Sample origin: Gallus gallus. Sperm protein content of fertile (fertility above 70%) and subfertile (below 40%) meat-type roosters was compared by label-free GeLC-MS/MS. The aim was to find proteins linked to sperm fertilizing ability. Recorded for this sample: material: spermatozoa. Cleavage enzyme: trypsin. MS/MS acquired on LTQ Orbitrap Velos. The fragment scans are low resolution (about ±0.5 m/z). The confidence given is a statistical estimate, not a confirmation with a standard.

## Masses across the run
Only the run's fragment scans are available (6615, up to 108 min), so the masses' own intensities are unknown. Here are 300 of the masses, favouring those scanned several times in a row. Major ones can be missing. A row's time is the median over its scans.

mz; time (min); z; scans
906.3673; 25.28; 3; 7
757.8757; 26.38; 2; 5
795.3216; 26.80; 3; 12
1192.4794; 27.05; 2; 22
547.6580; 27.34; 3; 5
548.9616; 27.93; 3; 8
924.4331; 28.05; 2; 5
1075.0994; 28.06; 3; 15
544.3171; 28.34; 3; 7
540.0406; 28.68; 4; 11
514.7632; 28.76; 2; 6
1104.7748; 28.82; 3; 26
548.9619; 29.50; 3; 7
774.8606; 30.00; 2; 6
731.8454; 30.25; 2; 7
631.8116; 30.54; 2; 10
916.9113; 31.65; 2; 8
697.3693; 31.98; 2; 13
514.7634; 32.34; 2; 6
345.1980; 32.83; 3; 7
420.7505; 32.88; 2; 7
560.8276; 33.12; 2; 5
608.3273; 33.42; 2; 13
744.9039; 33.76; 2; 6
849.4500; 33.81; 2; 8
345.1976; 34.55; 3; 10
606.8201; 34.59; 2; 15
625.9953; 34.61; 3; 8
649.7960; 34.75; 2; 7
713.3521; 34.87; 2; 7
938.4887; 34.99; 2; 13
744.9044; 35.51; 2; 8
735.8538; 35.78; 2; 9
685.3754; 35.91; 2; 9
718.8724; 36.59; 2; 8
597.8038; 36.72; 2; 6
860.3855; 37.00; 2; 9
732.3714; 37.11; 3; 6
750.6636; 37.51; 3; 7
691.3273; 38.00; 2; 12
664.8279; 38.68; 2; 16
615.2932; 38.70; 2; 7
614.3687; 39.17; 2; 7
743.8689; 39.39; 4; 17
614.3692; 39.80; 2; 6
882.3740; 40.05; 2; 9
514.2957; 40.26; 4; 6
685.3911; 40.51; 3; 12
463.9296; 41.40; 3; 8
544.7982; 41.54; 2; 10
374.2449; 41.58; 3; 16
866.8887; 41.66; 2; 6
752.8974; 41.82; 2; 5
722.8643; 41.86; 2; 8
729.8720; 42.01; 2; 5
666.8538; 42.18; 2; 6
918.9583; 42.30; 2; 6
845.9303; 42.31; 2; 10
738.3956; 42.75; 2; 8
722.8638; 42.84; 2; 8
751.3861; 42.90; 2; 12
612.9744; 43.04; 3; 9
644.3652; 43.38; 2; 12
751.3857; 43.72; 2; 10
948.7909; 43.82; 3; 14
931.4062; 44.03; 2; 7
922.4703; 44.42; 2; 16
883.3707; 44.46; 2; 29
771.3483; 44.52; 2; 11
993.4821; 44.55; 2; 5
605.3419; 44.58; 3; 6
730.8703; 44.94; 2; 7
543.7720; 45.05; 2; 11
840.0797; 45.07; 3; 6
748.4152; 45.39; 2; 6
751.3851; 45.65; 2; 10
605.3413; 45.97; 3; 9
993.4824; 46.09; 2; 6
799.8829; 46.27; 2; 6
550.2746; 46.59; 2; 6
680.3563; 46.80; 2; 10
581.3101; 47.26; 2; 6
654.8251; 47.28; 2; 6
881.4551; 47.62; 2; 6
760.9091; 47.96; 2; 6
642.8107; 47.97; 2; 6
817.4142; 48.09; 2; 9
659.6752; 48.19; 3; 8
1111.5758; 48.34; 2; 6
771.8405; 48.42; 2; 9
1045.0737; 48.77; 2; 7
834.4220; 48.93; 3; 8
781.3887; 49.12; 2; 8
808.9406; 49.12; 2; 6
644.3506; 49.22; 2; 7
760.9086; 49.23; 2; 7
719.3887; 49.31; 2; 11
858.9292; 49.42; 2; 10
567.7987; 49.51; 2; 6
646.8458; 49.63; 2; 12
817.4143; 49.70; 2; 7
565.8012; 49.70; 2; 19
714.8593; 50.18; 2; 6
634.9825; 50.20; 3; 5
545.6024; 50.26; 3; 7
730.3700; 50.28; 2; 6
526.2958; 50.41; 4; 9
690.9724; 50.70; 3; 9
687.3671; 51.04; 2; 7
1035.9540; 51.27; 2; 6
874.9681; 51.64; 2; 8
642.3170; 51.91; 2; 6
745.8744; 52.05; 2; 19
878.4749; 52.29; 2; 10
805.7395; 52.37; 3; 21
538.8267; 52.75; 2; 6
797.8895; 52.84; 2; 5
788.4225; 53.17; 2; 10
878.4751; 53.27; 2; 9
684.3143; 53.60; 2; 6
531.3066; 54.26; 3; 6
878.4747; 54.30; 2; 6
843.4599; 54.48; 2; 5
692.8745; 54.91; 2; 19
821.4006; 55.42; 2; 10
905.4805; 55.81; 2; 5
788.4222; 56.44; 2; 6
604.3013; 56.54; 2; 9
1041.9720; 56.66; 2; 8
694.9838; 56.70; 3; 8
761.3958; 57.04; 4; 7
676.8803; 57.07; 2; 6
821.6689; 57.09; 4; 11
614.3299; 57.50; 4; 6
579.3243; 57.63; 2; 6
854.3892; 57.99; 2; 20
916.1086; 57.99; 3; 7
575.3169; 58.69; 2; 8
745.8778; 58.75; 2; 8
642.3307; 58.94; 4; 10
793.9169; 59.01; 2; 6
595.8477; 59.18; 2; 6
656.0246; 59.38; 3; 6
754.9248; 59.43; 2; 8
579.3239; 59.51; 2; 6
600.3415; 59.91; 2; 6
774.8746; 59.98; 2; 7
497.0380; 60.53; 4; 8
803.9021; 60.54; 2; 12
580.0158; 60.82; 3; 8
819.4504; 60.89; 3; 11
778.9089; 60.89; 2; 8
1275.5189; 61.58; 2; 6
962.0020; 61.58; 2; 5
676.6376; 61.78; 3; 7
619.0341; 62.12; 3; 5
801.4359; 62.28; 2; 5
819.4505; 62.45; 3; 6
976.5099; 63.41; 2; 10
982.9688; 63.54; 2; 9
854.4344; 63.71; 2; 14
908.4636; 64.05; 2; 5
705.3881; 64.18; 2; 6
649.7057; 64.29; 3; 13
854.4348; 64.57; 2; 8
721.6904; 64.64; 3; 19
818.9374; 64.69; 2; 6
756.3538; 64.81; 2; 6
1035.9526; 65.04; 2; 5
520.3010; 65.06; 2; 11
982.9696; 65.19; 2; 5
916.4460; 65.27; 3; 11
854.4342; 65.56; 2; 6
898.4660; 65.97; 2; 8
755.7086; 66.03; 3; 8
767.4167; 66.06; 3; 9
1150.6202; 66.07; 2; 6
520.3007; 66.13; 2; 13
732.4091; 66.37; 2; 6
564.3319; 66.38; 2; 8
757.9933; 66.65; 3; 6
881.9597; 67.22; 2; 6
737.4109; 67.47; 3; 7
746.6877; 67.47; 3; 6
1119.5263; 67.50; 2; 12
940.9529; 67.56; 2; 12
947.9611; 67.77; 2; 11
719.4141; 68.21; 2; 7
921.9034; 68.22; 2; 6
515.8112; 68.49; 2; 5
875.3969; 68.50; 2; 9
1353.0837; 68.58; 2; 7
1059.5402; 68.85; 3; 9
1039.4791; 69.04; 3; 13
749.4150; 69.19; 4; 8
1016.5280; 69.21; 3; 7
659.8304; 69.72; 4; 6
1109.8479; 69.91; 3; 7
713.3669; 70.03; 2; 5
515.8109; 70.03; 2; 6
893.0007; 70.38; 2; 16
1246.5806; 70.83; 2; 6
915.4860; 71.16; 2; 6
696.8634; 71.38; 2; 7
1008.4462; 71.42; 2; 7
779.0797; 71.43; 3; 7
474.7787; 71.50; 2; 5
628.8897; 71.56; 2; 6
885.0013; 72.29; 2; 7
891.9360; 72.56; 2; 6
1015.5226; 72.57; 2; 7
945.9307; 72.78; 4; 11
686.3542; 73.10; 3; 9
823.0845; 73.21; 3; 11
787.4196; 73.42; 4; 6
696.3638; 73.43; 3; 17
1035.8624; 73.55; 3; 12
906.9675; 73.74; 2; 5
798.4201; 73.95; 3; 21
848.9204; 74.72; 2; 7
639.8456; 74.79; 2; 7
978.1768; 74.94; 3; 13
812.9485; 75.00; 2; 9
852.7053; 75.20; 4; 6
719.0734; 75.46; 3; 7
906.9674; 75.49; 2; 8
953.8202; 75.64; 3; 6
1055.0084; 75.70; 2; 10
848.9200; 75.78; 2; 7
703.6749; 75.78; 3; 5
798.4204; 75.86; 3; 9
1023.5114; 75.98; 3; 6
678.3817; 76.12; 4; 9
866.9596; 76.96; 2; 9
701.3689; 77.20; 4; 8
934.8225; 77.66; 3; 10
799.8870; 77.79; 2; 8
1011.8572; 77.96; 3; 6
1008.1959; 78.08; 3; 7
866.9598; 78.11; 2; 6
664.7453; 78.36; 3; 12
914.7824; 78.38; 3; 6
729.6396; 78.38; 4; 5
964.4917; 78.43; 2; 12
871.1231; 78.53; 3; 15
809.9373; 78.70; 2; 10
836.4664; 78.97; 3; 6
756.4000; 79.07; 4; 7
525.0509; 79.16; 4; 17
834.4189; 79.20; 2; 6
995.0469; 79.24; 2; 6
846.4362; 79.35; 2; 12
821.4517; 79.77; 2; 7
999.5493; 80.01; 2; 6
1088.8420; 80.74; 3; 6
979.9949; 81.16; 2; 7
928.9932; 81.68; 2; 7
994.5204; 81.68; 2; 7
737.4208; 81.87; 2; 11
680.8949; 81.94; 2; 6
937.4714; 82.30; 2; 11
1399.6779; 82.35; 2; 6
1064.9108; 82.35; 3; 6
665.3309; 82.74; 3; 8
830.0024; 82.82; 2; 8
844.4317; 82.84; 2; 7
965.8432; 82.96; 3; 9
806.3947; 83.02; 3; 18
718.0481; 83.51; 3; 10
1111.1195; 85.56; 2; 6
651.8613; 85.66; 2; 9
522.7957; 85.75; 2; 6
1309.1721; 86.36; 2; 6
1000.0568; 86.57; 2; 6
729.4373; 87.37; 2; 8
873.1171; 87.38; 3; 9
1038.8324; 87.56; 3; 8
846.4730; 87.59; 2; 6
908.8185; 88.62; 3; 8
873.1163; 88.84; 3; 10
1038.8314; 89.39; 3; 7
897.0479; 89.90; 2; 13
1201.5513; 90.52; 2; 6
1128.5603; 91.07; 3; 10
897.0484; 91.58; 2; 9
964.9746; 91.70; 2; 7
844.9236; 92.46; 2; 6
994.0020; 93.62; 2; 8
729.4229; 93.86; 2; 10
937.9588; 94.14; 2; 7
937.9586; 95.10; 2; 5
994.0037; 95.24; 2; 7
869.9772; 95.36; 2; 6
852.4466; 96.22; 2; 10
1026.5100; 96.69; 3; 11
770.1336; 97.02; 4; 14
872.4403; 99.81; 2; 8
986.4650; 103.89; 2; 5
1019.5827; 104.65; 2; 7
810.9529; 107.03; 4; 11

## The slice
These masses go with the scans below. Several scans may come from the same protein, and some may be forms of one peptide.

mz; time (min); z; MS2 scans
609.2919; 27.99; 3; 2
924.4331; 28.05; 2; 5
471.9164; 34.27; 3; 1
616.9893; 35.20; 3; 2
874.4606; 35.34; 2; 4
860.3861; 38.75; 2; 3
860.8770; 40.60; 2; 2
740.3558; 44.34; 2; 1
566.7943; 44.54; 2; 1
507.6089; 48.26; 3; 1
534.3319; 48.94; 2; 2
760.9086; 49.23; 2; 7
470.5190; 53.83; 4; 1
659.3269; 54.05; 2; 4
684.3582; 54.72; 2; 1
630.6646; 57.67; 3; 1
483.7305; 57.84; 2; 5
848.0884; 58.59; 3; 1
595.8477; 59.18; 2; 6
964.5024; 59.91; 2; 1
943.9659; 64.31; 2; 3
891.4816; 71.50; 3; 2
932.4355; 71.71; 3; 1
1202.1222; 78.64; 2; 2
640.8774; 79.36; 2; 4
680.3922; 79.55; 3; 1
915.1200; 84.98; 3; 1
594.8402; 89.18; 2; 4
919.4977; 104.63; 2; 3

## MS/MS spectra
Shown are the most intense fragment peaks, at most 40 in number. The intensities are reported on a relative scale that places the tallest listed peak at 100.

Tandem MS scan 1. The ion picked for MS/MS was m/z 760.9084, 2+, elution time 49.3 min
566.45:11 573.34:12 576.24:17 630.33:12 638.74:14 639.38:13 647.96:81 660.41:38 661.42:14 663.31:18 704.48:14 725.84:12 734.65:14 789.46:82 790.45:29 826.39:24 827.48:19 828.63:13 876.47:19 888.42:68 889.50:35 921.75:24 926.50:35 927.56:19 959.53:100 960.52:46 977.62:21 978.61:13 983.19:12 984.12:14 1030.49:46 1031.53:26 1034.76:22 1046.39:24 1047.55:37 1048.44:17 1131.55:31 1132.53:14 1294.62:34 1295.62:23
What each peak is: 573.34 (y5); 660.41 (y6 +S); 789.46 (y7 +E); 888.42 (y8 +V); 959.53 (y9 +A); 1030.49 (y10 +A); 1131.55 (y11 +T); 566.45 (y11++); 1294.62 (y12 +Y); 647.96 (y12++); 661.42 (y6 isotope); 790.45 (y7 isotope); 889.50 (y8 isotope); 960.52 (y9 isotope); 1031.53 (y10 isotope); 1132.53 (y11 isotope); 1295.62 (y12 isotope)
Call: IIYTAAVESFHAAK [99%]
Protein: Mitochondria-eating protein (SPATA18, E1BW58)

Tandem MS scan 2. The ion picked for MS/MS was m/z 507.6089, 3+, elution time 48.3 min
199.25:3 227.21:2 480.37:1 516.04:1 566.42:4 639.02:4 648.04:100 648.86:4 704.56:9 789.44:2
Same neutral mass as scan 1, in a different charge state. The peaks in common include scan 1's y7, y11++ and y12++.
What each peak is: 789.44 (y7); 566.42 (y11++); 648.04 (y12++ +Y); 704.56 (y13++ +I); 227.21 (b2 +II); 639.02 (y12-H2O++); 199.25 (a2)
Call: IIYTAAVESFHAAK [90%]
Protein: Mitochondria-eating protein (SPATA18, E1BW58)

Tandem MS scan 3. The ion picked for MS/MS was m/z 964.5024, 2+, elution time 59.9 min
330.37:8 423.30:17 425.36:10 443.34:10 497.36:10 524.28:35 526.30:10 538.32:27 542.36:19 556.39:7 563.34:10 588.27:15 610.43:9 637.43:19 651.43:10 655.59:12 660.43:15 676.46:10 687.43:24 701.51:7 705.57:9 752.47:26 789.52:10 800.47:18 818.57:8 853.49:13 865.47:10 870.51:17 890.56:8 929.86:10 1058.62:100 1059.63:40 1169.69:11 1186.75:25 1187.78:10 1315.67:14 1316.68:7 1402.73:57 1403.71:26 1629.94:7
What each peak is: 563.34 (y5); 676.46 (y6 +L); 789.52 (y7 +L); 890.56 (y8 +T); 1058.62 (y10 +PA); 1186.75 (y11 +Q); 1315.67 (y12 +E); 1402.73 (y13 +S); 1629.94 (y15 +NI); 526.30 (b5); 870.51 (b8 +SEQ); 1169.69 (y11-NH3); 853.49 (b8-NH3); 1059.63 (y10 isotope); 1187.78 (y11 isotope); 1316.68 (y12 isotope); 1403.71 (y13 isotope)
Call: AQVNISEQPATLLTEEGK [99%]
Protein: Tyrosine-protein phosphatase domain-containing protein (A0A8V1AJI2)

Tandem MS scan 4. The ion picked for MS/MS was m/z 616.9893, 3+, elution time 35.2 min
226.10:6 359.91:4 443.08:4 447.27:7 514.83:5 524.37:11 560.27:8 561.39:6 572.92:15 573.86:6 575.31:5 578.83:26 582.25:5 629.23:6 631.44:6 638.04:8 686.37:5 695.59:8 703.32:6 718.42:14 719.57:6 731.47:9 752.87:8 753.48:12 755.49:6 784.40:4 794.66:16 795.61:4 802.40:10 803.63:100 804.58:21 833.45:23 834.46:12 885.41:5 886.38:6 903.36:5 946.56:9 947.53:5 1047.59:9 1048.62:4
What each peak is: 447.27 (y4); 560.27 (y5 +L); 631.44 (y6 +A); 718.42 (y7 +S); 359.91 (y7++); 833.45 (y8 +D); 946.56 (y9 +I); 1047.59 (y10 +T); 524.37 (y10++); 638.04 (y12++ +QV); 695.59 (y13++ +D); 752.87 (y14++ +D); 803.63 (y15++ +T); 578.83 (y16+++ +K); 575.31 (b5); 703.32 (b6 +Q); 802.40 (b7 +V); 903.36 (b8 +T); 226.10 (b2-H2O); 784.40 (b7-H2O); 885.41 (b8-H2O); 886.38 (b8-NH3); 719.57 (y7 isotope); 834.46 (y8 isotope); 947.53 (y9 isotope); 1048.62 (y10 isotope)
Call: DKTDDQVTIDSALATKK [99%]
Protein: Isocitrate dehydrogenase [NADP] (IDH2, A0A1D5P8I7)

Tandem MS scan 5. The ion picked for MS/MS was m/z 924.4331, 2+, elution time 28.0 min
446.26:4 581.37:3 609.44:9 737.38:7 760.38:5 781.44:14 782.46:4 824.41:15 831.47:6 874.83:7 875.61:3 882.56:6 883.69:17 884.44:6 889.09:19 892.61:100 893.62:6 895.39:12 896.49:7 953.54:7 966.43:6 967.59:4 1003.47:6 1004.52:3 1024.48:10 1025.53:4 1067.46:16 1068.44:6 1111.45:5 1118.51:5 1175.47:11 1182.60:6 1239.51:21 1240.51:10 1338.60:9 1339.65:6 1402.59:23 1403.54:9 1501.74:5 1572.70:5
What each peak is: 737.38 (y7); 824.41 (y8 +S); 895.39 (y9 +A); 966.43 (y10 +A); 1067.46 (y11 +T); 1182.60 (y12 +D); 1239.51 (y13 +G); 1402.59 (y14 +Y); 1501.74 (y15 +V); 1572.70 (y16 +A); 446.26 (b4); 609.44 (b5 +Y); 781.44 (b7 +GD); 882.56 (b8 +T); 953.54 (b9 +A); 1024.48 (b10 +A); 1111.45 (b11 +S); 581.37 (a5); 782.46 (b7 isotope); 896.49 (y9 isotope); 967.59 (y10 isotope); 1025.53 (b10 isotope); 1068.44 (y11 isotope); 1240.51 (y13 isotope); 1403.54 (y14 isotope)
Call: KFAVYGDTAASGNNM[+15.9949]TGK [99%]
Protein: Tubulin polymerization promoting protein family member 2 (TPPP2, A0A8V0YA00)

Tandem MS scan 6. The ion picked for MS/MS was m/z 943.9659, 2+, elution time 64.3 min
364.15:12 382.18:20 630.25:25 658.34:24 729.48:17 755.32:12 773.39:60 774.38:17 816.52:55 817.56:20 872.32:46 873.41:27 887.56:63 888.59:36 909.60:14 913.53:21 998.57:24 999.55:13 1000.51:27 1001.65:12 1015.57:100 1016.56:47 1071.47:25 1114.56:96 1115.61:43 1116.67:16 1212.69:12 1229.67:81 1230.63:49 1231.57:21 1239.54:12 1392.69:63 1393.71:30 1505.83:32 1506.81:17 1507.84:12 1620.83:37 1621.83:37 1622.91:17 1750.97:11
What each peak is: 729.48 (y6); 816.52 (y7 +S); 887.56 (y8 +A); 1015.57 (y9 +Q); 1114.56 (y10 +V); 1229.67 (y11 +D); 1392.69 (y12 +Y); 1505.83 (y13 +L); 1620.83 (y14 +D); 382.18 (b3 +HED); 658.34 (b5 +LY); 773.39 (b6 +D); 872.32 (b7 +V); 1000.51 (b8 +Q); 1071.47 (b9 +A); 998.57 (y9-NH3); 1212.69 (y11-NH3); 364.15 (b3-H2O); 755.32 (b6-H2O); 1239.54 (b11-H2O); 630.25 (y5 or a5); 774.38 (b6 isotope); 817.56 (y7 isotope); 873.41 (b7 isotope); 888.59 (y8 isotope); 999.55 (y9-NH3 isotope); 1001.65 (b8 isotope); 1016.56 (y9 isotope); 1115.61 (y10 isotope); 1230.63 (y11 isotope); 1393.71 (y12 isotope); 1506.81 (y13 isotope); 1621.83 (y14 isotope)
Call: HEDLYDVQASVNEVIR [99%]
Protein: Mitochondria-eating protein (SPATA18, E1BW58)

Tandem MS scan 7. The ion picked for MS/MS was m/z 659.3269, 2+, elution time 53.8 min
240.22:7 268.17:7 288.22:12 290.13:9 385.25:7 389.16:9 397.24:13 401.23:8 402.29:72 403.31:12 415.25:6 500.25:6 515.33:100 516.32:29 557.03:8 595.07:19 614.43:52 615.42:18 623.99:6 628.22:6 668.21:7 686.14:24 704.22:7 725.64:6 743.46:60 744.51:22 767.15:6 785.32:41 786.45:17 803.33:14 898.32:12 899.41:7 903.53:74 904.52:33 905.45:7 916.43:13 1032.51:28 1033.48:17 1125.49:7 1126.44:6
What each peak is: 288.22 (y2 +LR); 402.29 (y3 +N); 515.33 (y4 +I); 614.43 (y5 +V); 743.46 (y6 +E); 903.53 (y7 +C[+57.0215]); 1032.51 (y8 +E); 595.07 (y10++ +GV); 415.25 (b4); 704.22 (b6 +C[+57.0215]E); 803.33 (b7 +V); 916.43 (b8 +I); 385.25 (y3-NH3); 268.17 (b3-H2O); 397.24 (b4-H2O); 686.14 (b6-H2O); 785.32 (b7-H2O); 898.32 (b8-H2O); 1125.49 (b10-H2O); 403.31 (y3 isotope); 516.32 (y4 isotope); 615.42 (y5 isotope); 744.51 (y6 isotope); 786.45 (b7-H2O isotope); 904.52 (y7 isotope); 1033.48 (y8 isotope)
Call: EGVEC[+57.0215]EVINLR [99%]
Protein: Pyruvate dehydrogenase E1 component subunit beta (PDHB, A0A1D5P1U2)

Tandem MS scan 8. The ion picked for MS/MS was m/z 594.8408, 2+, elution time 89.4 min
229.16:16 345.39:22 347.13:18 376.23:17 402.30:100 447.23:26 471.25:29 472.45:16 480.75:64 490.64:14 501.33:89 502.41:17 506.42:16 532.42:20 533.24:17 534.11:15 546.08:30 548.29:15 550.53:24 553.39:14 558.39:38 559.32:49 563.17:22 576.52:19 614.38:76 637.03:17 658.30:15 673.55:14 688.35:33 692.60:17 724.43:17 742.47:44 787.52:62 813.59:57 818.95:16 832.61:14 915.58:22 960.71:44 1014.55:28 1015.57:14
What each peak is: 345.39 (y3 +AVR); 402.30 (y4 +G); 501.33 (y5 +V); 614.38 (y6 +I); 742.47 (y7 +Q); 813.59 (y8 +A); 960.71 (y9 +F); 480.75 (y9++); 229.16 (b2 +DI); 376.23 (b3 +F); 447.23 (b4 +A); 688.35 (b6 +QI); 787.52 (b7 +V); 915.58 (b9 +GA); 1014.55 (b10 +V); 502.41 (y5 isotope); 1015.57 (b10 isotope)
Call: DIFAQIVGAVR [99%]
Protein: Testis-specific serine/threonine-protein kinase 6 (TSSK6, A0A8V0YTI1)

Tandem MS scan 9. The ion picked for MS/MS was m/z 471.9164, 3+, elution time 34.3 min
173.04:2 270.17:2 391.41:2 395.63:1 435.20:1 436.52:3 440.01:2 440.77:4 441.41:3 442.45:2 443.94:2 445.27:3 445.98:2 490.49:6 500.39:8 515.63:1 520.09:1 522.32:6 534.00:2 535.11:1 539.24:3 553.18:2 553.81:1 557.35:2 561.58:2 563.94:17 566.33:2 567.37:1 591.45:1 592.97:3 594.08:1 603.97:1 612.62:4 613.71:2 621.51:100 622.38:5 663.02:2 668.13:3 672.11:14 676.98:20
What each peak is: 539.24 (y5); 440.77 (y8++ +VNK); 490.49 (y9++ +V); 563.94 (y10++ +F); 621.51 (y11++ +D); 672.11 (y12++ +T)
Call: ATDFVVNKSGTFK [99%]
Protein: Isocitrate dehydrogenase [NADP] (IDH2, A0A1D5P8I7)

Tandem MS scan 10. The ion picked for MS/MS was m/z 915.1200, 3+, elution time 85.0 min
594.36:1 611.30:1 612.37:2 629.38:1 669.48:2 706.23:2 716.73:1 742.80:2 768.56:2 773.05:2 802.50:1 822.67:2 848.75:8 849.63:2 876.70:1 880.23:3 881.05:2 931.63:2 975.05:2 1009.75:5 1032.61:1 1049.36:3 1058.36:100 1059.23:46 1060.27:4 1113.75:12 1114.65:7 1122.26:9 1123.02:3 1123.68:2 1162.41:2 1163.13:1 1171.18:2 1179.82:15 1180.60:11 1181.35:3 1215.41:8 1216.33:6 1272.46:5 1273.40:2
What each peak is: 931.63 (y7); 773.05 (y13++); 1009.75 (y17++); 1058.36 (y18++ +P); 1122.26 (y19++ +Q); 1179.82 (y20++ +D); 1215.41 (y21++ +A); 1272.46 (y22++ +N); 848.75 (y22+++)
Call: SINADQPC[+57.0215]VDVISQALTYVQTQHR [99%]
Protein: Adenylate kinase 8 (AK8, A0A8V1AJZ1)

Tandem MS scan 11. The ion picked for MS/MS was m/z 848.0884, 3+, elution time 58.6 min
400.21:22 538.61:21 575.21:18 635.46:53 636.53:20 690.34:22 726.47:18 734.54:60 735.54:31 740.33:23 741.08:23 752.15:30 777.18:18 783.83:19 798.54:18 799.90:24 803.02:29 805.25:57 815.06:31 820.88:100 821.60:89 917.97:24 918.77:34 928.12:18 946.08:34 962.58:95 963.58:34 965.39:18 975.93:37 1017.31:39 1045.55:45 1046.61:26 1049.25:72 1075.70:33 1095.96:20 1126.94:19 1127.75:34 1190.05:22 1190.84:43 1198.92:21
What each peak is: 635.46 (y5); 734.54 (y6 +V); 962.58 (y8 +DI); 1075.70 (y9 +I); 538.61 (y9++); 1190.84 (y10 +D); 740.33 (y13++ +TST); 917.97 (y17++); 975.93 (y18++ +D); 1049.25 (y19++ +M[+15.9949]); 752.15 (y21+++ +GV); 805.25 (y22+++ +C[+57.0215]); 1198.92 (b22++); 575.21 (b5-H2O); 1045.55 (b10-H2O); 690.34 (b6-H2O or y12++); 636.53 (y5 isotope); 735.54 (y6 isotope); 963.58 (y8 isotope); 1046.61 (b10-H2O isotope)
Call: EC[+57.0215]GVM[+15.9949]DGKAVTSTDIDIVFNKVK [99%]
Protein: Tubulin polymerization promoting protein family member 2 (TPPP2, A0A8V0YA00)

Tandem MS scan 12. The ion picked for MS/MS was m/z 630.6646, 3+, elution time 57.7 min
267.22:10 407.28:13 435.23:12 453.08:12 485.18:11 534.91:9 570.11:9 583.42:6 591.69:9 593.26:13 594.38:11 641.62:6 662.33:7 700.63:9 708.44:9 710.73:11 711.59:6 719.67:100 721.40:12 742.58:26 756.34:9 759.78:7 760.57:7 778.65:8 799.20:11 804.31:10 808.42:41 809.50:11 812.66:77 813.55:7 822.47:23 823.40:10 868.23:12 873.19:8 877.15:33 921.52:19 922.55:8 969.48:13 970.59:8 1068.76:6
What each peak is: 407.28 (y3 +LFK); 593.26 (y5 +AD); 721.40 (y6 +K); 808.42 (y7 +S); 921.52 (y8 +L); 1068.76 (y9 +F); 534.91 (y9++); 591.69 (y10++ +N); 719.67 (y13++ +PSA); 812.66 (y15++ +SV); 877.15 (y16++ +E); 267.22 (b2 +HE); 453.08 (b4 +SV); 708.44 (b7 +PSA); 822.47 (b8 +N); 969.48 (b9 +F); 485.18 (b9++); 742.58 (b14++); 799.20 (b15++ +L); 759.78 (y14-H2O++); 435.23 (b4-H2O); 809.50 (y7 isotope); 823.40 (b8 isotope); 922.55 (y8 isotope); 970.59 (b9 isotope)
Call: HESVPSANFLSKADLFK [99%]
Protein: Leukocyte surface antigen CD47 (CD47, A0A8V0XHV1)

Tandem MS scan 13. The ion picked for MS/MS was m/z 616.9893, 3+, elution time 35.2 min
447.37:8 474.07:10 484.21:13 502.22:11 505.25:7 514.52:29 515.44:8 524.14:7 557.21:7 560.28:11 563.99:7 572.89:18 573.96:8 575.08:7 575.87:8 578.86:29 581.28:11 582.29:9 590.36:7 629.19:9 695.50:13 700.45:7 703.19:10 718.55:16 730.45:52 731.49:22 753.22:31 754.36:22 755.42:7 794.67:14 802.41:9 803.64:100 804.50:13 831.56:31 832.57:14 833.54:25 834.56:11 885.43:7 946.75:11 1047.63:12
Same precursor as scan 4 and at about the same time. The peaks in common include that scan's y7, y8, y9, y10, y13++, y14++, y15++ and y16+++.
What each peak is: 447.37 (y4); 560.28 (y5 +L); 718.55 (y7 +SA); 833.54 (y8 +D); 946.75 (y9 +I); 474.07 (y9++); 1047.63 (y10 +T); 695.50 (y13++ +DQV); 753.22 (y14++ +D); 803.64 (y15++ +T); 578.86 (y16+++ +K); 703.19 (b6); 802.41 (b7 +V); 700.45 (y7-H2O); 885.43 (b8-H2O); 834.56 (y8 isotope)
Call: DKTDDQVTIDSALATKK [99%]
Protein: Isocitrate dehydrogenase [NADP] (IDH2, A0A1D5P8I7)

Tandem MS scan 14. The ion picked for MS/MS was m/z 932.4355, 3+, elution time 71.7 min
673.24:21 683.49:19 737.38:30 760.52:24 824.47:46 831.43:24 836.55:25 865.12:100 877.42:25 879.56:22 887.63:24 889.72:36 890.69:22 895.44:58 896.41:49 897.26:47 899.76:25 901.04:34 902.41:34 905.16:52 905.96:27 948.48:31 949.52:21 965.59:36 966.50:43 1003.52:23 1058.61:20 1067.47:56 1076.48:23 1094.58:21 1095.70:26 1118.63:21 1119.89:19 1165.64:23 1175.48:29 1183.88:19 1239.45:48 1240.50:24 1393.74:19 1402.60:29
Relative to scan 5, this peptide measures about 947.43 Da heavier. Shared peaks include that scan's y7, y8, y9, y10, y11, y13 and y14. Shifted by that mass: scan 5's b4 to 1393.74 (b12 here).
What each peak is: 737.38 (y7); 824.47 (y8 +S); 895.44 (y9 +A); 966.50 (y10 +A); 1067.47 (y11 +T); 1239.45 (y13 +GD); 1402.60 (y14 +Y); 1119.89 (y21++); 889.72 (y25+++); 948.48 (b8); 1393.74 (b12); 865.12 (b15++ +YGD); 831.43 (b23+++); 877.42 (y9-H2O); 1058.61 (b9-H2O or b20++); 1076.48 (b9 or y20++); 949.52 (b8 isotope); 1240.50 (y13 isotope)
Call: [+42.0106]-SGLEESFRKFAVYGDTAASGNNM[+15.9949]TGK [90%]
Protein: Tubulin polymerization promoting protein family member 2 (TPPP2, A0A8V0YA00)

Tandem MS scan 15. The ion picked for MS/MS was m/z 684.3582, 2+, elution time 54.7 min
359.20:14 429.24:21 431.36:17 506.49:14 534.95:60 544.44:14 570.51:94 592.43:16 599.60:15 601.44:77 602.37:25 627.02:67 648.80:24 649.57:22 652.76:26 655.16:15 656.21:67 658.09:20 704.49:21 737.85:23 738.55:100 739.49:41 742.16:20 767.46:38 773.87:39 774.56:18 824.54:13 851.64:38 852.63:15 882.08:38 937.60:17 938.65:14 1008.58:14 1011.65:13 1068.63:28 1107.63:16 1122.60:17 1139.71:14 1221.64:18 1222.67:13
What each peak is: 431.36 (y4); 544.44 (y5 +L); 601.44 (y6 +G); 738.55 (y7 +H); 851.64 (y8 +I); 1011.65 (y9 +C[+57.0215]); 506.49 (y9++); 1068.63 (y10 +G); 534.95 (y10++); 1139.71 (y11 +A); 570.51 (y11++); 627.02 (y12++ +L); 767.46 (b7); 824.54 (b8 +G); 937.60 (b9 +L); 1008.58 (b10 +A); 1122.60 (b11 +N); 1221.64 (b12 +V); 602.37 (y6 isotope); 739.49 (y7 isotope); 852.63 (y8 isotope); 1222.67 (b12 isotope)
Call: DLAGC[+57.0215]IHGLANVK [99%]
Protein: Isocitrate dehydrogenase [NADP] (IDH2, A0A1D5P8I7)

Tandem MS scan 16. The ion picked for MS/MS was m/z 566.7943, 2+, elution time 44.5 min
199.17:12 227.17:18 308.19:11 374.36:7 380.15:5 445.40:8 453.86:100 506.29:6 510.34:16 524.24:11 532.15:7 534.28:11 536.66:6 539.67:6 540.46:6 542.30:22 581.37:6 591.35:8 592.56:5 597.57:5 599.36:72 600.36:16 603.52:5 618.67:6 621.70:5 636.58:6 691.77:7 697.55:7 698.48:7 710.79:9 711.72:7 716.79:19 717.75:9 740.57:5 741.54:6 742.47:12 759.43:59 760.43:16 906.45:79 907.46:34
What each peak is: 445.40 (y5); 542.30 (y6 +P); 599.36 (y7 +G); 759.43 (y8 +C[+57.0215]); 380.15 (y8++); 906.45 (y9 +F); 453.86 (y9++); 510.34 (y10++ +L); 227.17 (b2 +IL); 374.36 (b3 +F); 534.28 (b4 +C[+57.0215]); 591.35 (b5 +G); 524.24 (y6-H2O); 581.37 (y7-H2O); 199.17 (a2); 506.29 (a4); 600.36 (y7 isotope); 760.43 (y8 isotope); 907.46 (y9 isotope)
Call: ILFC[+57.0215]GPPGSGK [99%]
Protein: Adenylate kinase 8 (AK8, A0A8V1AJZ1)

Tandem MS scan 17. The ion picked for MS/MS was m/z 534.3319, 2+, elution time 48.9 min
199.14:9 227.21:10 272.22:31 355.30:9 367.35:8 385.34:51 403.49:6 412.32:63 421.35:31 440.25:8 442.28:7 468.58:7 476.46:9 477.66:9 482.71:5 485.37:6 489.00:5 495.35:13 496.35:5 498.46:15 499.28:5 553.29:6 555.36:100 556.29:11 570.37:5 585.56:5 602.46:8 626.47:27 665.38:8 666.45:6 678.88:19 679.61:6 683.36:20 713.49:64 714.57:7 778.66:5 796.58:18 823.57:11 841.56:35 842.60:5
What each peak is: 272.22 (y2 +PR); 385.34 (y3 +I); 498.46 (y4 +I); 555.36 (y5 +G); 626.47 (y6 +A); 713.49 (y7 +S); 841.56 (y8 +Q); 421.35 (y8++); 227.21 (b2 +LL); 355.30 (b3 +Q); 442.28 (b4 +S); 570.37 (b6 +AG); 683.36 (b7 +I); 796.58 (b8 +I); 367.35 (y3-H2O); 823.57 (y8-H2O); 412.32 (y8-H2O++); 495.35 (b5-H2O); 553.29 (b6-NH3); 665.38 (b7-H2O); 778.66 (b8-H2O); 199.14 (a2); 485.37 (a5); 499.28 (y4 isotope); 556.29 (y5 isotope); 714.57 (y7 isotope); 842.60 (y8 isotope)
Call: LLQSAGIIPR [99%]
Protein: Adenylate kinase 8 (AK8, A0A8V1AJZ1)

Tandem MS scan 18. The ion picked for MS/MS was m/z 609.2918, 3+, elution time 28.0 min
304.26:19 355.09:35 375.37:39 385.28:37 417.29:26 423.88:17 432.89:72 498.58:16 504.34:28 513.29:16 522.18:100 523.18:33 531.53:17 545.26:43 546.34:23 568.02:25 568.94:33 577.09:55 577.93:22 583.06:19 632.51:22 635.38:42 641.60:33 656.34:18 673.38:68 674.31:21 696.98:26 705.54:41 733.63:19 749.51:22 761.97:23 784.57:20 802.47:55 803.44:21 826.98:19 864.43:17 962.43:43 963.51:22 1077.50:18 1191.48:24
What each peak is: 304.26 (y2 +ER); 417.29 (y3 +I); 545.26 (y4 +Q); 673.38 (y5 +Q); 802.47 (y6 +E); 962.43 (y7 +C[+57.0215]); 1077.50 (y8 +D); 1191.48 (y9 +N); 385.28 (b3 +RLD); 522.18 (b4 +H); 635.38 (b5 +L); 749.51 (b6 +N); 375.37 (b6++); 864.43 (b7 +D); 432.89 (b7++); 577.09 (b9++ +C[+57.0215]E); 641.60 (b10++ +Q); 705.54 (b11++ +Q); 761.97 (b12++ +I); 656.34 (y5-NH3); 423.88 (b7-H2O++); 632.51 (b10-H2O++); 523.18 (b4 isotope); 674.31 (y5 isotope); 803.44 (y6 isotope); 963.51 (y7 isotope)
Call: RLDHLNDC[+57.0215]EQQIER [99%]
Protein: Mitochondria-eating protein (SPATA18, E1BW58)

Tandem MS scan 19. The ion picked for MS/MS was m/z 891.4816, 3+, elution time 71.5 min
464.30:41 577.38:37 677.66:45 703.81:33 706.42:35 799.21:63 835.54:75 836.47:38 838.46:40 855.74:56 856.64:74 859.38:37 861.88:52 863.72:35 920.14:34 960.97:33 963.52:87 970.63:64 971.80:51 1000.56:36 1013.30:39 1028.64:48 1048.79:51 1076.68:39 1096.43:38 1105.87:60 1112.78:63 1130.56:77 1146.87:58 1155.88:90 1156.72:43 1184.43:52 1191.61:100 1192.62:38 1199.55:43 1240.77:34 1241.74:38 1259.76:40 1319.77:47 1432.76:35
What each peak is: 464.30 (y4); 577.38 (y5 +L); 706.42 (y6 +E); 835.54 (y7 +E); 963.52 (y8 +Q); 1076.68 (y9 +L); 1191.61 (y10 +D); 1319.77 (y11 +Q); 1432.76 (y12 +L); 1112.78 (b10); 1240.77 (b11 +Q); 677.66 (b12++ +L); 799.21 (b14++ +QD); 855.74 (b15++ +L); 1048.79 (b18++ +QEE); 1155.88 (b20++ +LT); 1199.55 (b21++ +S); 836.47 (y7 isotope); 1192.62 (y10 isotope)
Call: LRQLATSQTLQLQDLQEELTSTR [99%]
Protein: Mitochondria-eating protein (SPATA18, E1BW58)

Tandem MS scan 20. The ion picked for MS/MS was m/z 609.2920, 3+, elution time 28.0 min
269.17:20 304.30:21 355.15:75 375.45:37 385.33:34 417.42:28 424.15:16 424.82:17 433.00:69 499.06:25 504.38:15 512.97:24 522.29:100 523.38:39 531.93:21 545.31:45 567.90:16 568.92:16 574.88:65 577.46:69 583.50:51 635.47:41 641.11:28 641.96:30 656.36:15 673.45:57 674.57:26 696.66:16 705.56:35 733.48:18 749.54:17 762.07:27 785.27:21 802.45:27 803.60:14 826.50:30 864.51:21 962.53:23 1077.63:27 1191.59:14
Same precursor as scan 18 and at about the same time. Recurring here: scan 18's y2, y3, y4, y5, y6, y7, y8 and y9.
What each peak is: 304.30 (y2 +ER); 417.42 (y3 +I); 545.31 (y4 +Q); 673.45 (y5 +Q); 802.45 (y6 +E); 962.53 (y7 +C[+57.0215]); 1077.63 (y8 +D); 1191.59 (y9 +N); 385.33 (b3 +RLD); 522.29 (b4 +H); 635.47 (b5 +L); 749.54 (b6 +N); 375.45 (b6++); 864.51 (b7 +D); 433.00 (b7++); 512.97 (b8++ +C[+57.0215]); 577.46 (b9++ +E); 705.56 (b11++ +QQ); 762.07 (b12++ +I); 656.36 (y5-NH3); 826.50 (b13++ or y13-H2O++); 523.38 (b4 isotope); 674.57 (y5 isotope); 803.60 (y6 isotope)
Call: RLDHLNDC[+57.0215]EQQIER [99%]
Protein: Mitochondria-eating protein (SPATA18, E1BW58)

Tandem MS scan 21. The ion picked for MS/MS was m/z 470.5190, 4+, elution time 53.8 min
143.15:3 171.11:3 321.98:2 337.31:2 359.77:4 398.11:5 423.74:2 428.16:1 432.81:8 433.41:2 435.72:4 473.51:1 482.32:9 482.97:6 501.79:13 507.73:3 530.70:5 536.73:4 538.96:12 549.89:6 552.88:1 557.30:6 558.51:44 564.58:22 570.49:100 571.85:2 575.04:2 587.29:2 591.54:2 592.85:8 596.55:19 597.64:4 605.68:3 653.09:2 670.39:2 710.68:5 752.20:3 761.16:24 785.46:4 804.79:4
What each peak is: 432.81 (y7++); 482.32 (y8++ +V); 538.96 (y9++ +I); 596.55 (y10++ +D); 653.09 (y11++ +I); 710.68 (y12++ +D); 761.16 (y13++ +T); 804.79 (y14++ +S); 570.49 (y15+++ +T); 171.11 (b2 +AV); 501.79 (y13-H2O+++); 564.58 (y15-H2O+++); 557.30 (b6-H2O); 785.46 (b8-H2O); 143.15 (a2)
Call: AVTSTDIDIVFNKVKTK [99%]
Protein: Tubulin polymerization promoting protein family member 2 (TPPP2, A0A8V0YA00)

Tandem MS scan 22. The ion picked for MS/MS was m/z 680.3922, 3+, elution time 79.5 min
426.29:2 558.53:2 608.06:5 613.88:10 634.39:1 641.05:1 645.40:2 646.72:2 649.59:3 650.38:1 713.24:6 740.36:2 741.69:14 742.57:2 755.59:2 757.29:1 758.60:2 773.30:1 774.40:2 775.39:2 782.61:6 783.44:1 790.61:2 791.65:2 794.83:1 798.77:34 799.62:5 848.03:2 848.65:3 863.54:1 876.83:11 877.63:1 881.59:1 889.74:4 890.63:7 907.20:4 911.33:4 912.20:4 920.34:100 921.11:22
What each peak is: 889.74 (y7); 713.24 (y12++); 741.69 (y13++ +G); 798.77 (y14++ +N); 876.83 (y16++ +GV); 920.34 (y17++ +S); 613.88 (y17+++); 911.33 (y17-H2O++)
Call: TVSGVNGPLVILDQVKFPR [99%]
Protein: Vacuolar proton pump subunit B (ATP6V1B2, A0A1D5PP57)

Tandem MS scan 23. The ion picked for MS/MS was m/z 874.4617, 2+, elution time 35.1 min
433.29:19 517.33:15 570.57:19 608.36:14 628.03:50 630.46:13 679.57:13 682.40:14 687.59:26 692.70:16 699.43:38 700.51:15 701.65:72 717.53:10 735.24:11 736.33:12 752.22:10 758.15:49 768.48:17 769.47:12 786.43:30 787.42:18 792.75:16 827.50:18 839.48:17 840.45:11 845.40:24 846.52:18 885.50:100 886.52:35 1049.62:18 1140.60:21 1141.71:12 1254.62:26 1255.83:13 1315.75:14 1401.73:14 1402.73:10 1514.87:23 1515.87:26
What each peak is: 608.36 (y5); 679.57 (y6 +A); 1049.62 (y10); 1315.75 (y12 +HE); 736.33 (y13++ +R); 433.29 (b3 +IYR); 699.43 (b5 +HE); 786.43 (b6 +S); 885.50 (b7 +V); 1140.60 (b10 +PSA); 1254.62 (b11 +N); 628.03 (b11++); 1401.73 (b12 +F); 701.65 (b12++); 1514.87 (b13 +L); 758.15 (b13++); 845.40 (y8-H2O); 682.40 (b5-NH3); 768.48 (b6-H2O); 700.51 (b5 isotope); 787.42 (b6 isotope); 886.52 (b7 isotope); 1141.71 (b10 isotope); 1402.73 (b12 isotope); 1515.87 (b13 isotope)
Call: IYRHESVPSANFLSK [99%]
Protein: Leukocyte surface antigen CD47 (CD47, A0A8V0XHV1)

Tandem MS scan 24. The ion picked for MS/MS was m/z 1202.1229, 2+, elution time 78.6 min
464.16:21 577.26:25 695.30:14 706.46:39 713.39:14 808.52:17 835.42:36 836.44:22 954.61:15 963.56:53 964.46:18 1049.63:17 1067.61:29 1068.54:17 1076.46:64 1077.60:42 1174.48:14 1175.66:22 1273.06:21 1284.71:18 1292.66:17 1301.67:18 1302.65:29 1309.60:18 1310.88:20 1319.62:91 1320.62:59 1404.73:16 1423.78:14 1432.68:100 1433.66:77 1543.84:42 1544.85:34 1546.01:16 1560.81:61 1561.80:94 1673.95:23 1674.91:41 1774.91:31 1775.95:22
Relative to scan 19, the neutral mass is about 269.19 Da lighter. The peaks in common include scan 19's y4, y5, y6, y7, y8, y9, y11 and y12.
What each peak is: 464.16 (y4); 577.26 (y5 +L); 706.46 (y6 +E); 835.42 (y7 +E); 963.56 (y8 +Q); 1076.46 (y9 +L); 1319.62 (y11 +QD); 1432.68 (y12 +L); 1560.81 (y13 +Q); 1673.95 (y14 +L); 1774.91 (y15 +T); 1174.48 (y10-NH3); 1301.67 (y11-H2O); 1302.65 (y11-NH3); 713.39 (b7-NH3); 954.61 (b9-NH3); 1067.61 (b10-NH3); 1309.60 (b12-H2O); 1423.78 (b13-NH3); 836.44 (y7 isotope); 964.46 (y8 isotope); 1068.54 (b10-NH3 isotope); 1077.60 (y9 isotope); 1320.62 (y11 isotope); 1433.66 (y12 isotope); 1775.95 (y15 isotope)
Call: QLATSQTLQLQDLQEELTSTR [99%]
Protein: Mitochondria-eating protein (SPATA18, E1BW58)

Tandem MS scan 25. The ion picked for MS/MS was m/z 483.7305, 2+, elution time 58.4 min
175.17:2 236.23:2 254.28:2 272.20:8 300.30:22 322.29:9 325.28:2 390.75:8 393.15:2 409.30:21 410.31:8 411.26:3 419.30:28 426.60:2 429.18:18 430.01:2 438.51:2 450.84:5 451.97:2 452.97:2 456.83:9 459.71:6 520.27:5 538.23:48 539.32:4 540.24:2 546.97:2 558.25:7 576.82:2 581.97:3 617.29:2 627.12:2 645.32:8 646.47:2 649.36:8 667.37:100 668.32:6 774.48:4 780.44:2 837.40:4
What each peak is: 175.17 (y1 +R); 322.29 (y2 +F); 409.30 (y3 +S); 538.23 (y4 +E); 667.37 (y5 +E); 390.75 (y6++ +L); 837.40 (y7 +G); 419.30 (y7++); 300.30 (b3 +[+42.0106]-SGL); 429.18 (b4 +E); 558.25 (b5 +E); 645.32 (b6 +S); 520.27 (y4-H2O); 649.36 (y5-H2O); 774.48 (b7-H2O); 272.20 (a3); 410.31 (y3 isotope); 430.01 (b4 isotope); 539.32 (y4 isotope); 646.47 (b6 isotope); 668.32 (y5 isotope)
Call: [+42.0106]-SGLEESFR [99%]
Protein: Tubulin polymerization promoting protein family member 2 (TPPP2, A0A8V0YA00)

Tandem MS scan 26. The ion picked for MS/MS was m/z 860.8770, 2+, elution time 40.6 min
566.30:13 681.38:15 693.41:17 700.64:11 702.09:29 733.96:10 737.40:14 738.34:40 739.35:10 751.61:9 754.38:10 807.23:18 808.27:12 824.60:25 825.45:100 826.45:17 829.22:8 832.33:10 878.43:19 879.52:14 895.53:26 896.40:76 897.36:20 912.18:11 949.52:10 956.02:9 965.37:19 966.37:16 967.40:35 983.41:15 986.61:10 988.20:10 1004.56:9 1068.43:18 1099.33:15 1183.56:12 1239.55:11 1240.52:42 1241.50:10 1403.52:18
What each peak is: 566.30 (y5); 681.38 (y6 +N[+0.9840]); 738.34 (y7 +G); 825.45 (y8 +S); 896.40 (y9 +A); 967.40 (y10 +A); 1068.43 (y11 +T); 1183.56 (y12 +D); 1240.52 (y13 +G); 1403.52 (y14 +Y); 754.38 (b7); 983.41 (b10 +AAS); 949.52 (y10-H2O); 965.37 (b10-H2O); 878.43 (b9-H2O or y9-H2O); 739.35 (y7 isotope); 826.45 (y8 isotope); 897.36 (y9 isotope); 1241.50 (y13 isotope)
Call: FAVYGDTAASGN[+0.9840]NM[+15.9949]TGK [70%] / FAVYGDTAASGNN[+0.9840]M[+15.9949]TGK [20%]
The fragments leave the site open.
Protein: Tubulin polymerization promoting protein family member 2 (TPPP2, A0A8V0YA00)

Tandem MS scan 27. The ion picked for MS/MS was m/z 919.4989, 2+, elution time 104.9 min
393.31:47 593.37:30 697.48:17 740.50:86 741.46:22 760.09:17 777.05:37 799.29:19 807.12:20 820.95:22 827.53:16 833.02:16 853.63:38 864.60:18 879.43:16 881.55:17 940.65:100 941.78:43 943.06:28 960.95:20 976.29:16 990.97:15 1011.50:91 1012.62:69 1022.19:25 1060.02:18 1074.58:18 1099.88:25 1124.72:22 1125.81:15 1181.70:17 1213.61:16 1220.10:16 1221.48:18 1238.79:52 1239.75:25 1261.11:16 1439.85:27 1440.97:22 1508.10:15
What each peak is: 393.31 (y3 +FAR); 593.37 (y5 +TV); 740.50 (y6 +F); 853.63 (y7 +I); 940.65 (y8 +S); 1011.50 (y9 +A); 1124.72 (y10 +L); 1181.70 (y11 +G); 1238.79 (y12 +G); 1439.85 (y14 +SN); 777.05 (y15++ +I); 827.53 (b8); 697.48 (b7-NH3); 881.55 (b9-NH3); 741.46 (y6 isotope); 941.78 (y8 isotope); 1012.62 (y9 isotope); 1125.81 (y10 isotope); 1239.75 (y12 isotope); 1440.97 (y14 isotope)
Call: VWISNGGLASIFTVFAR [99%]
Protein: Complex I assembly factor ACAD9, mitochondrial (RCJMB04_20f2, Q5ZJ68)

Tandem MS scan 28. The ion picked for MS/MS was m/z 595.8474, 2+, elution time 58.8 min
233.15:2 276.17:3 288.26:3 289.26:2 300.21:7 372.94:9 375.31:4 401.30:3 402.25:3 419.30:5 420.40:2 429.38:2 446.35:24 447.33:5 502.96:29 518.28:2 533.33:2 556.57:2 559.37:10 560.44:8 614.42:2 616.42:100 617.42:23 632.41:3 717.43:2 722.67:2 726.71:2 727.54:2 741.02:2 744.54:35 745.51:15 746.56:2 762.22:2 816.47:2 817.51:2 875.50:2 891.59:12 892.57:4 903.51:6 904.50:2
What each peak is: 288.26 (y2 +LR); 375.31 (y3 +S); 446.35 (y4 +A); 559.37 (y5 +I); 616.42 (y6 +G); 744.54 (y7 +K); 372.94 (y7++); 891.59 (y8 +F); 502.96 (y9++ +L); 300.21 (b3 +ADL); 632.41 (b6 +FKG); 745.51 (b7 +I); 816.47 (b8 +A); 903.51 (b9 +S); 614.42 (b6-H2O); 419.30 (a4); 617.42 (y6 isotope); 746.56 (b7 isotope); 892.57 (y8 isotope); 904.50 (b9 isotope)
Call: ADLFKGIASLR [99%]
Protein: Leukocyte surface antigen CD47 (CD47, A0A8V0XHV1)

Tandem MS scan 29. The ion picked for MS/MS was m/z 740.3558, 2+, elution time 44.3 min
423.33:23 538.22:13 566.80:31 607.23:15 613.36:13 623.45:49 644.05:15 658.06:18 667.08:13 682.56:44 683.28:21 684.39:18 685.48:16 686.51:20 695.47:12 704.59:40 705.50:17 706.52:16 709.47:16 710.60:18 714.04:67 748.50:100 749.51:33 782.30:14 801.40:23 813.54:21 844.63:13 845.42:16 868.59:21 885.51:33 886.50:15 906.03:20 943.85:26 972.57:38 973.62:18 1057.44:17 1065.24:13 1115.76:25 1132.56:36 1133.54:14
What each peak is: 423.33 (y3 +RTF); 538.22 (y4 +D); 748.50 (y6 +PL); 885.51 (y7 +H); 972.57 (y8 +S); 1132.56 (y9 +C[+57.0215]); 566.80 (y9++); 623.45 (y10++ +I); 1057.44 (b9); 658.06 (b11++ +RT); 801.40 (a7); 749.51 (y6 isotope); 886.50 (y7 isotope); 973.62 (y8 isotope); 1133.54 (y9 isotope)
Call: AYIC[+57.0215]SHPLDRTF [99%]
Protein: Complex I assembly factor ACAD9, mitochondrial (RCJMB04_20f2, Q5ZJ68)

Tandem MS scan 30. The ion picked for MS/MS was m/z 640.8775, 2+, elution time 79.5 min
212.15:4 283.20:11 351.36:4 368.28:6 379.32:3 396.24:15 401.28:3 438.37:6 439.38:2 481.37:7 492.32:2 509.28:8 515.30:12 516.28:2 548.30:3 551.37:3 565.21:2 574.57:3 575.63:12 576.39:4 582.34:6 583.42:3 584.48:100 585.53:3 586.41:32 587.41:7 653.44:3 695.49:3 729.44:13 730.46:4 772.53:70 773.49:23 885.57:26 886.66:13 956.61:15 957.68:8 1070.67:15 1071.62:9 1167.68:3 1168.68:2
What each peak is: 401.28 (y3 +LIR); 515.30 (y4 +N); 586.41 (y5 +A); 772.53 (y6 +W); 885.57 (y7 +L); 956.61 (y8 +A); 1070.67 (y9 +N); 1167.68 (y10 +P); 584.48 (y10++); 396.24 (b4); 509.28 (b5 +L); 695.49 (b6 +W); 379.32 (b4-NH3); 492.32 (b5-NH3); 368.28 (a4); 481.37 (a5); 516.28 (y4 isotope); 587.41 (y5 isotope); 773.49 (y6 isotope); 886.66 (y7 isotope); 957.68 (y8 isotope); 1071.62 (y9 isotope); 1168.68 (y10 isotope)
Call: IPNALWANLIR [99%]
Protein: Adenylate kinase 8 (AK8, A0A8V1AJZ1)

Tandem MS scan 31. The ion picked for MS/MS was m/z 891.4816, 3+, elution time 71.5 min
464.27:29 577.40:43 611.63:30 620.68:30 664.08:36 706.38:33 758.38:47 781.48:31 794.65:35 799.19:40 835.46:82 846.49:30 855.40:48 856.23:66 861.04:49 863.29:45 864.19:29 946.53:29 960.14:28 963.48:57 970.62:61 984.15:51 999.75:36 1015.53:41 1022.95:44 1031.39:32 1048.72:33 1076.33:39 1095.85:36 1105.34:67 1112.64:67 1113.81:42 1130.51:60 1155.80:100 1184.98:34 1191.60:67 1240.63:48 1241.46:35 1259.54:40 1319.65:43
Same precursor as scan 19 and at about the same time. Shared peaks include scan 19's b20++, y4, y5, y6, y7, y8, y10 and y11.
What each peak is: 464.27 (y4); 577.40 (y5 +L); 706.38 (y6 +E); 835.46 (y7 +E); 963.48 (y8 +Q); 1191.60 (y10 +DL); 1319.65 (y11 +Q); 1112.64 (b10); 799.19 (b14++); 855.40 (b15++ +L); 984.15 (b17++ +QE); 1048.72 (b18++ +E); 1105.34 (b19++ +L); 1155.80 (b20++ +T); 946.53 (y8-NH3); 846.49 (b15-H2O++); 1240.63 (b11 or b22-H2O++); 1113.81 (b10 isotope)
Call: LRQLATSQTLQLQDLQEELTSTR [99%]
Protein: Mitochondria-eating protein (SPATA18, E1BW58)

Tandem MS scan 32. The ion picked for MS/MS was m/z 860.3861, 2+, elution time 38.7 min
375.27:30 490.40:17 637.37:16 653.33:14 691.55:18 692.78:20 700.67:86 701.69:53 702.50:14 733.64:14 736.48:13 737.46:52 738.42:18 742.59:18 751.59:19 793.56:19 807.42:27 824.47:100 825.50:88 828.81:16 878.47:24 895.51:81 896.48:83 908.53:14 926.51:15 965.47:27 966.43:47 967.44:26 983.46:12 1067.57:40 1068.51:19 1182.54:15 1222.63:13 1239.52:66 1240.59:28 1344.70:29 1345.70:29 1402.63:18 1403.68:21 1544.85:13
Against scan 5, the neutral mass is about 128.09 Da lighter. The peaks in common include that scan's y7, y8, y9, y10, y11, y12, y13 and y14. Shifted by that mass: scan 5's b7 to 653.33 (b6 here), b10 to 896.48 (b9 here), b11 to 983.46 (b10 here).
What each peak is: 737.46 (y7); 824.47 (y8 +S); 895.51 (y9 +A); 966.43 (y10 +A); 1067.57 (y11 +T); 1182.54 (y12 +D); 1239.52 (y13 +G); 1402.63 (y14 +Y); 751.59 (y15++ +V); 653.33 (b6); 896.48 (b9 +TAA); 983.46 (b10 +S); 1222.63 (y13-NH3); 742.59 (y15-H2O++); 736.48 (b7-H2O); 965.47 (b10-H2O); 807.42 (b8-H2O or y8-NH3); 878.47 (b9-H2O or y9-NH3); 738.42 (y7 isotope); 967.44 (y10 isotope); 1068.51 (y11 isotope); 1240.59 (y13 isotope)
Call: FAVYGDTAASGNNM[+15.9949]TGK [99%]
Protein: Tubulin polymerization promoting protein family member 2 (TPPP2, A0A8V0YA00)

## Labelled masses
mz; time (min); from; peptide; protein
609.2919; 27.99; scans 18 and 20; RLDHLNDC[+57.0215]EQQIER; SPATA18
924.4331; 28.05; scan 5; KFAVYGDTAASGNNM[+15.9949]TGK; TPPP2
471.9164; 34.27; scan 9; ATDFVVNKSGTFK; IDH2
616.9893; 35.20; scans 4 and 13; DKTDDQVTIDSALATKK; IDH2
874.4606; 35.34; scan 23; IYRHESVPSANFLSK; CD47
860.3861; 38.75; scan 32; FAVYGDTAASGNNM[+15.9949]TGK; TPPP2
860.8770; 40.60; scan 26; FAVYGDTAASGN[+0.9840]NM[+15.9949]TGK (site uncertain); TPPP2
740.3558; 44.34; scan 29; AYIC[+57.0215]SHPLDRTF; Complex I assembly factor ACAD9, mitochondrial (Q5ZJ68)
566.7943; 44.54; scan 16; ILFC[+57.0215]GPPGSGK; AK8
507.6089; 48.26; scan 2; IIYTAAVESFHAAK; SPATA18
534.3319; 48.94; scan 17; LLQSAGIIPR; AK8
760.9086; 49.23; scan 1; IIYTAAVESFHAAK; SPATA18
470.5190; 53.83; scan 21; AVTSTDIDIVFNKVKTK; TPPP2
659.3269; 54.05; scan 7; EGVEC[+57.0215]EVINLR; PDHB
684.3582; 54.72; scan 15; DLAGC[+57.0215]IHGLANVK; IDH2
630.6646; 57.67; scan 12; HESVPSANFLSKADLFK; CD47
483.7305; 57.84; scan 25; [+42.0106]-SGLEESFR; TPPP2
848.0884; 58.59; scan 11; EC[+57.0215]GVM[+15.9949]DGKAVTSTDIDIVFNKVK; TPPP2
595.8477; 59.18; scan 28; ADLFKGIASLR; CD47
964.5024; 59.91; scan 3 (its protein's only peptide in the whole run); AQVNISEQPATLLTEEGK; Tyrosine-protein phosphatase domain-containing protein (A0A8V1AJI2) (rests on one peptide)
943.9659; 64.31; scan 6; HEDLYDVQASVNEVIR; SPATA18
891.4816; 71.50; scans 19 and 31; LRQLATSQTLQLQDLQEELTSTR; SPATA18
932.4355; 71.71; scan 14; [+42.0106]-SGLEESFRKFAVYGDTAASGNNM[+15.9949]TGK; TPPP2
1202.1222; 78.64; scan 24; QLATSQTLQLQDLQEELTSTR; SPATA18
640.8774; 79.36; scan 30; IPNALWANLIR; AK8
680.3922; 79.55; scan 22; TVSGVNGPLVILDQVKFPR; ATP6V1B2
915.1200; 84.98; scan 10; SINADQPC[+57.0215]VDVISQALTYVQTQHR; AK8
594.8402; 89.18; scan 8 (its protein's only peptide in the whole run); DIFAQIVGAVR; TSSK6 (rests on one peptide)
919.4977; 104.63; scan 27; VWISNGGLASIFTVFAR; Complex I assembly factor ACAD9, mitochondrial (Q5ZJ68)

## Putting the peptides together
- Scans 1, 2, 6, 18, 19, 20, 24 and 31: 5 peptides of Mitochondria-eating protein (SPATA18, E1BW58). These scans cover residues 112-134, 189-202, 293-306 and 341-356 of its 479 residues.
- Scans 4, 9, 13 and 15: 3 peptides of Isocitrate dehydrogenase [NADP] (IDH2, A0A1D5P8I7). These scans cover residues 90-106, 181-193 and 414-426 of its 452 residues.
- Scans 5, 11, 14, 21, 25, 26 and 32: 6 peptides of Tubulin polymerization promoting protein family member 2 (TPPP2, A0A8V0YA00). These scans cover residues 2-27 and 35-59 of its 168 residues.
- Scans 10, 16, 17 and 30: 4 peptides of Adenylate kinase 8 (AK8, A0A8V1AJZ1). These scans cover residues 111-121, 148-157, 236-259 and 268-278 of its 480 residues.
- Scans 12, 23 and 28: 3 peptides of Leukocyte surface antigen CD47 (CD47, A0A8V0XHV1). These scans cover residues 75-100 of its 332 residues.
- Scans 27 and 29: 2 peptides of Complex I assembly factor ACAD9, mitochondrial (RCJMB04_20f2, Q5ZJ68). These scans cover residues 204-220 and 603-614 of its 614 residues.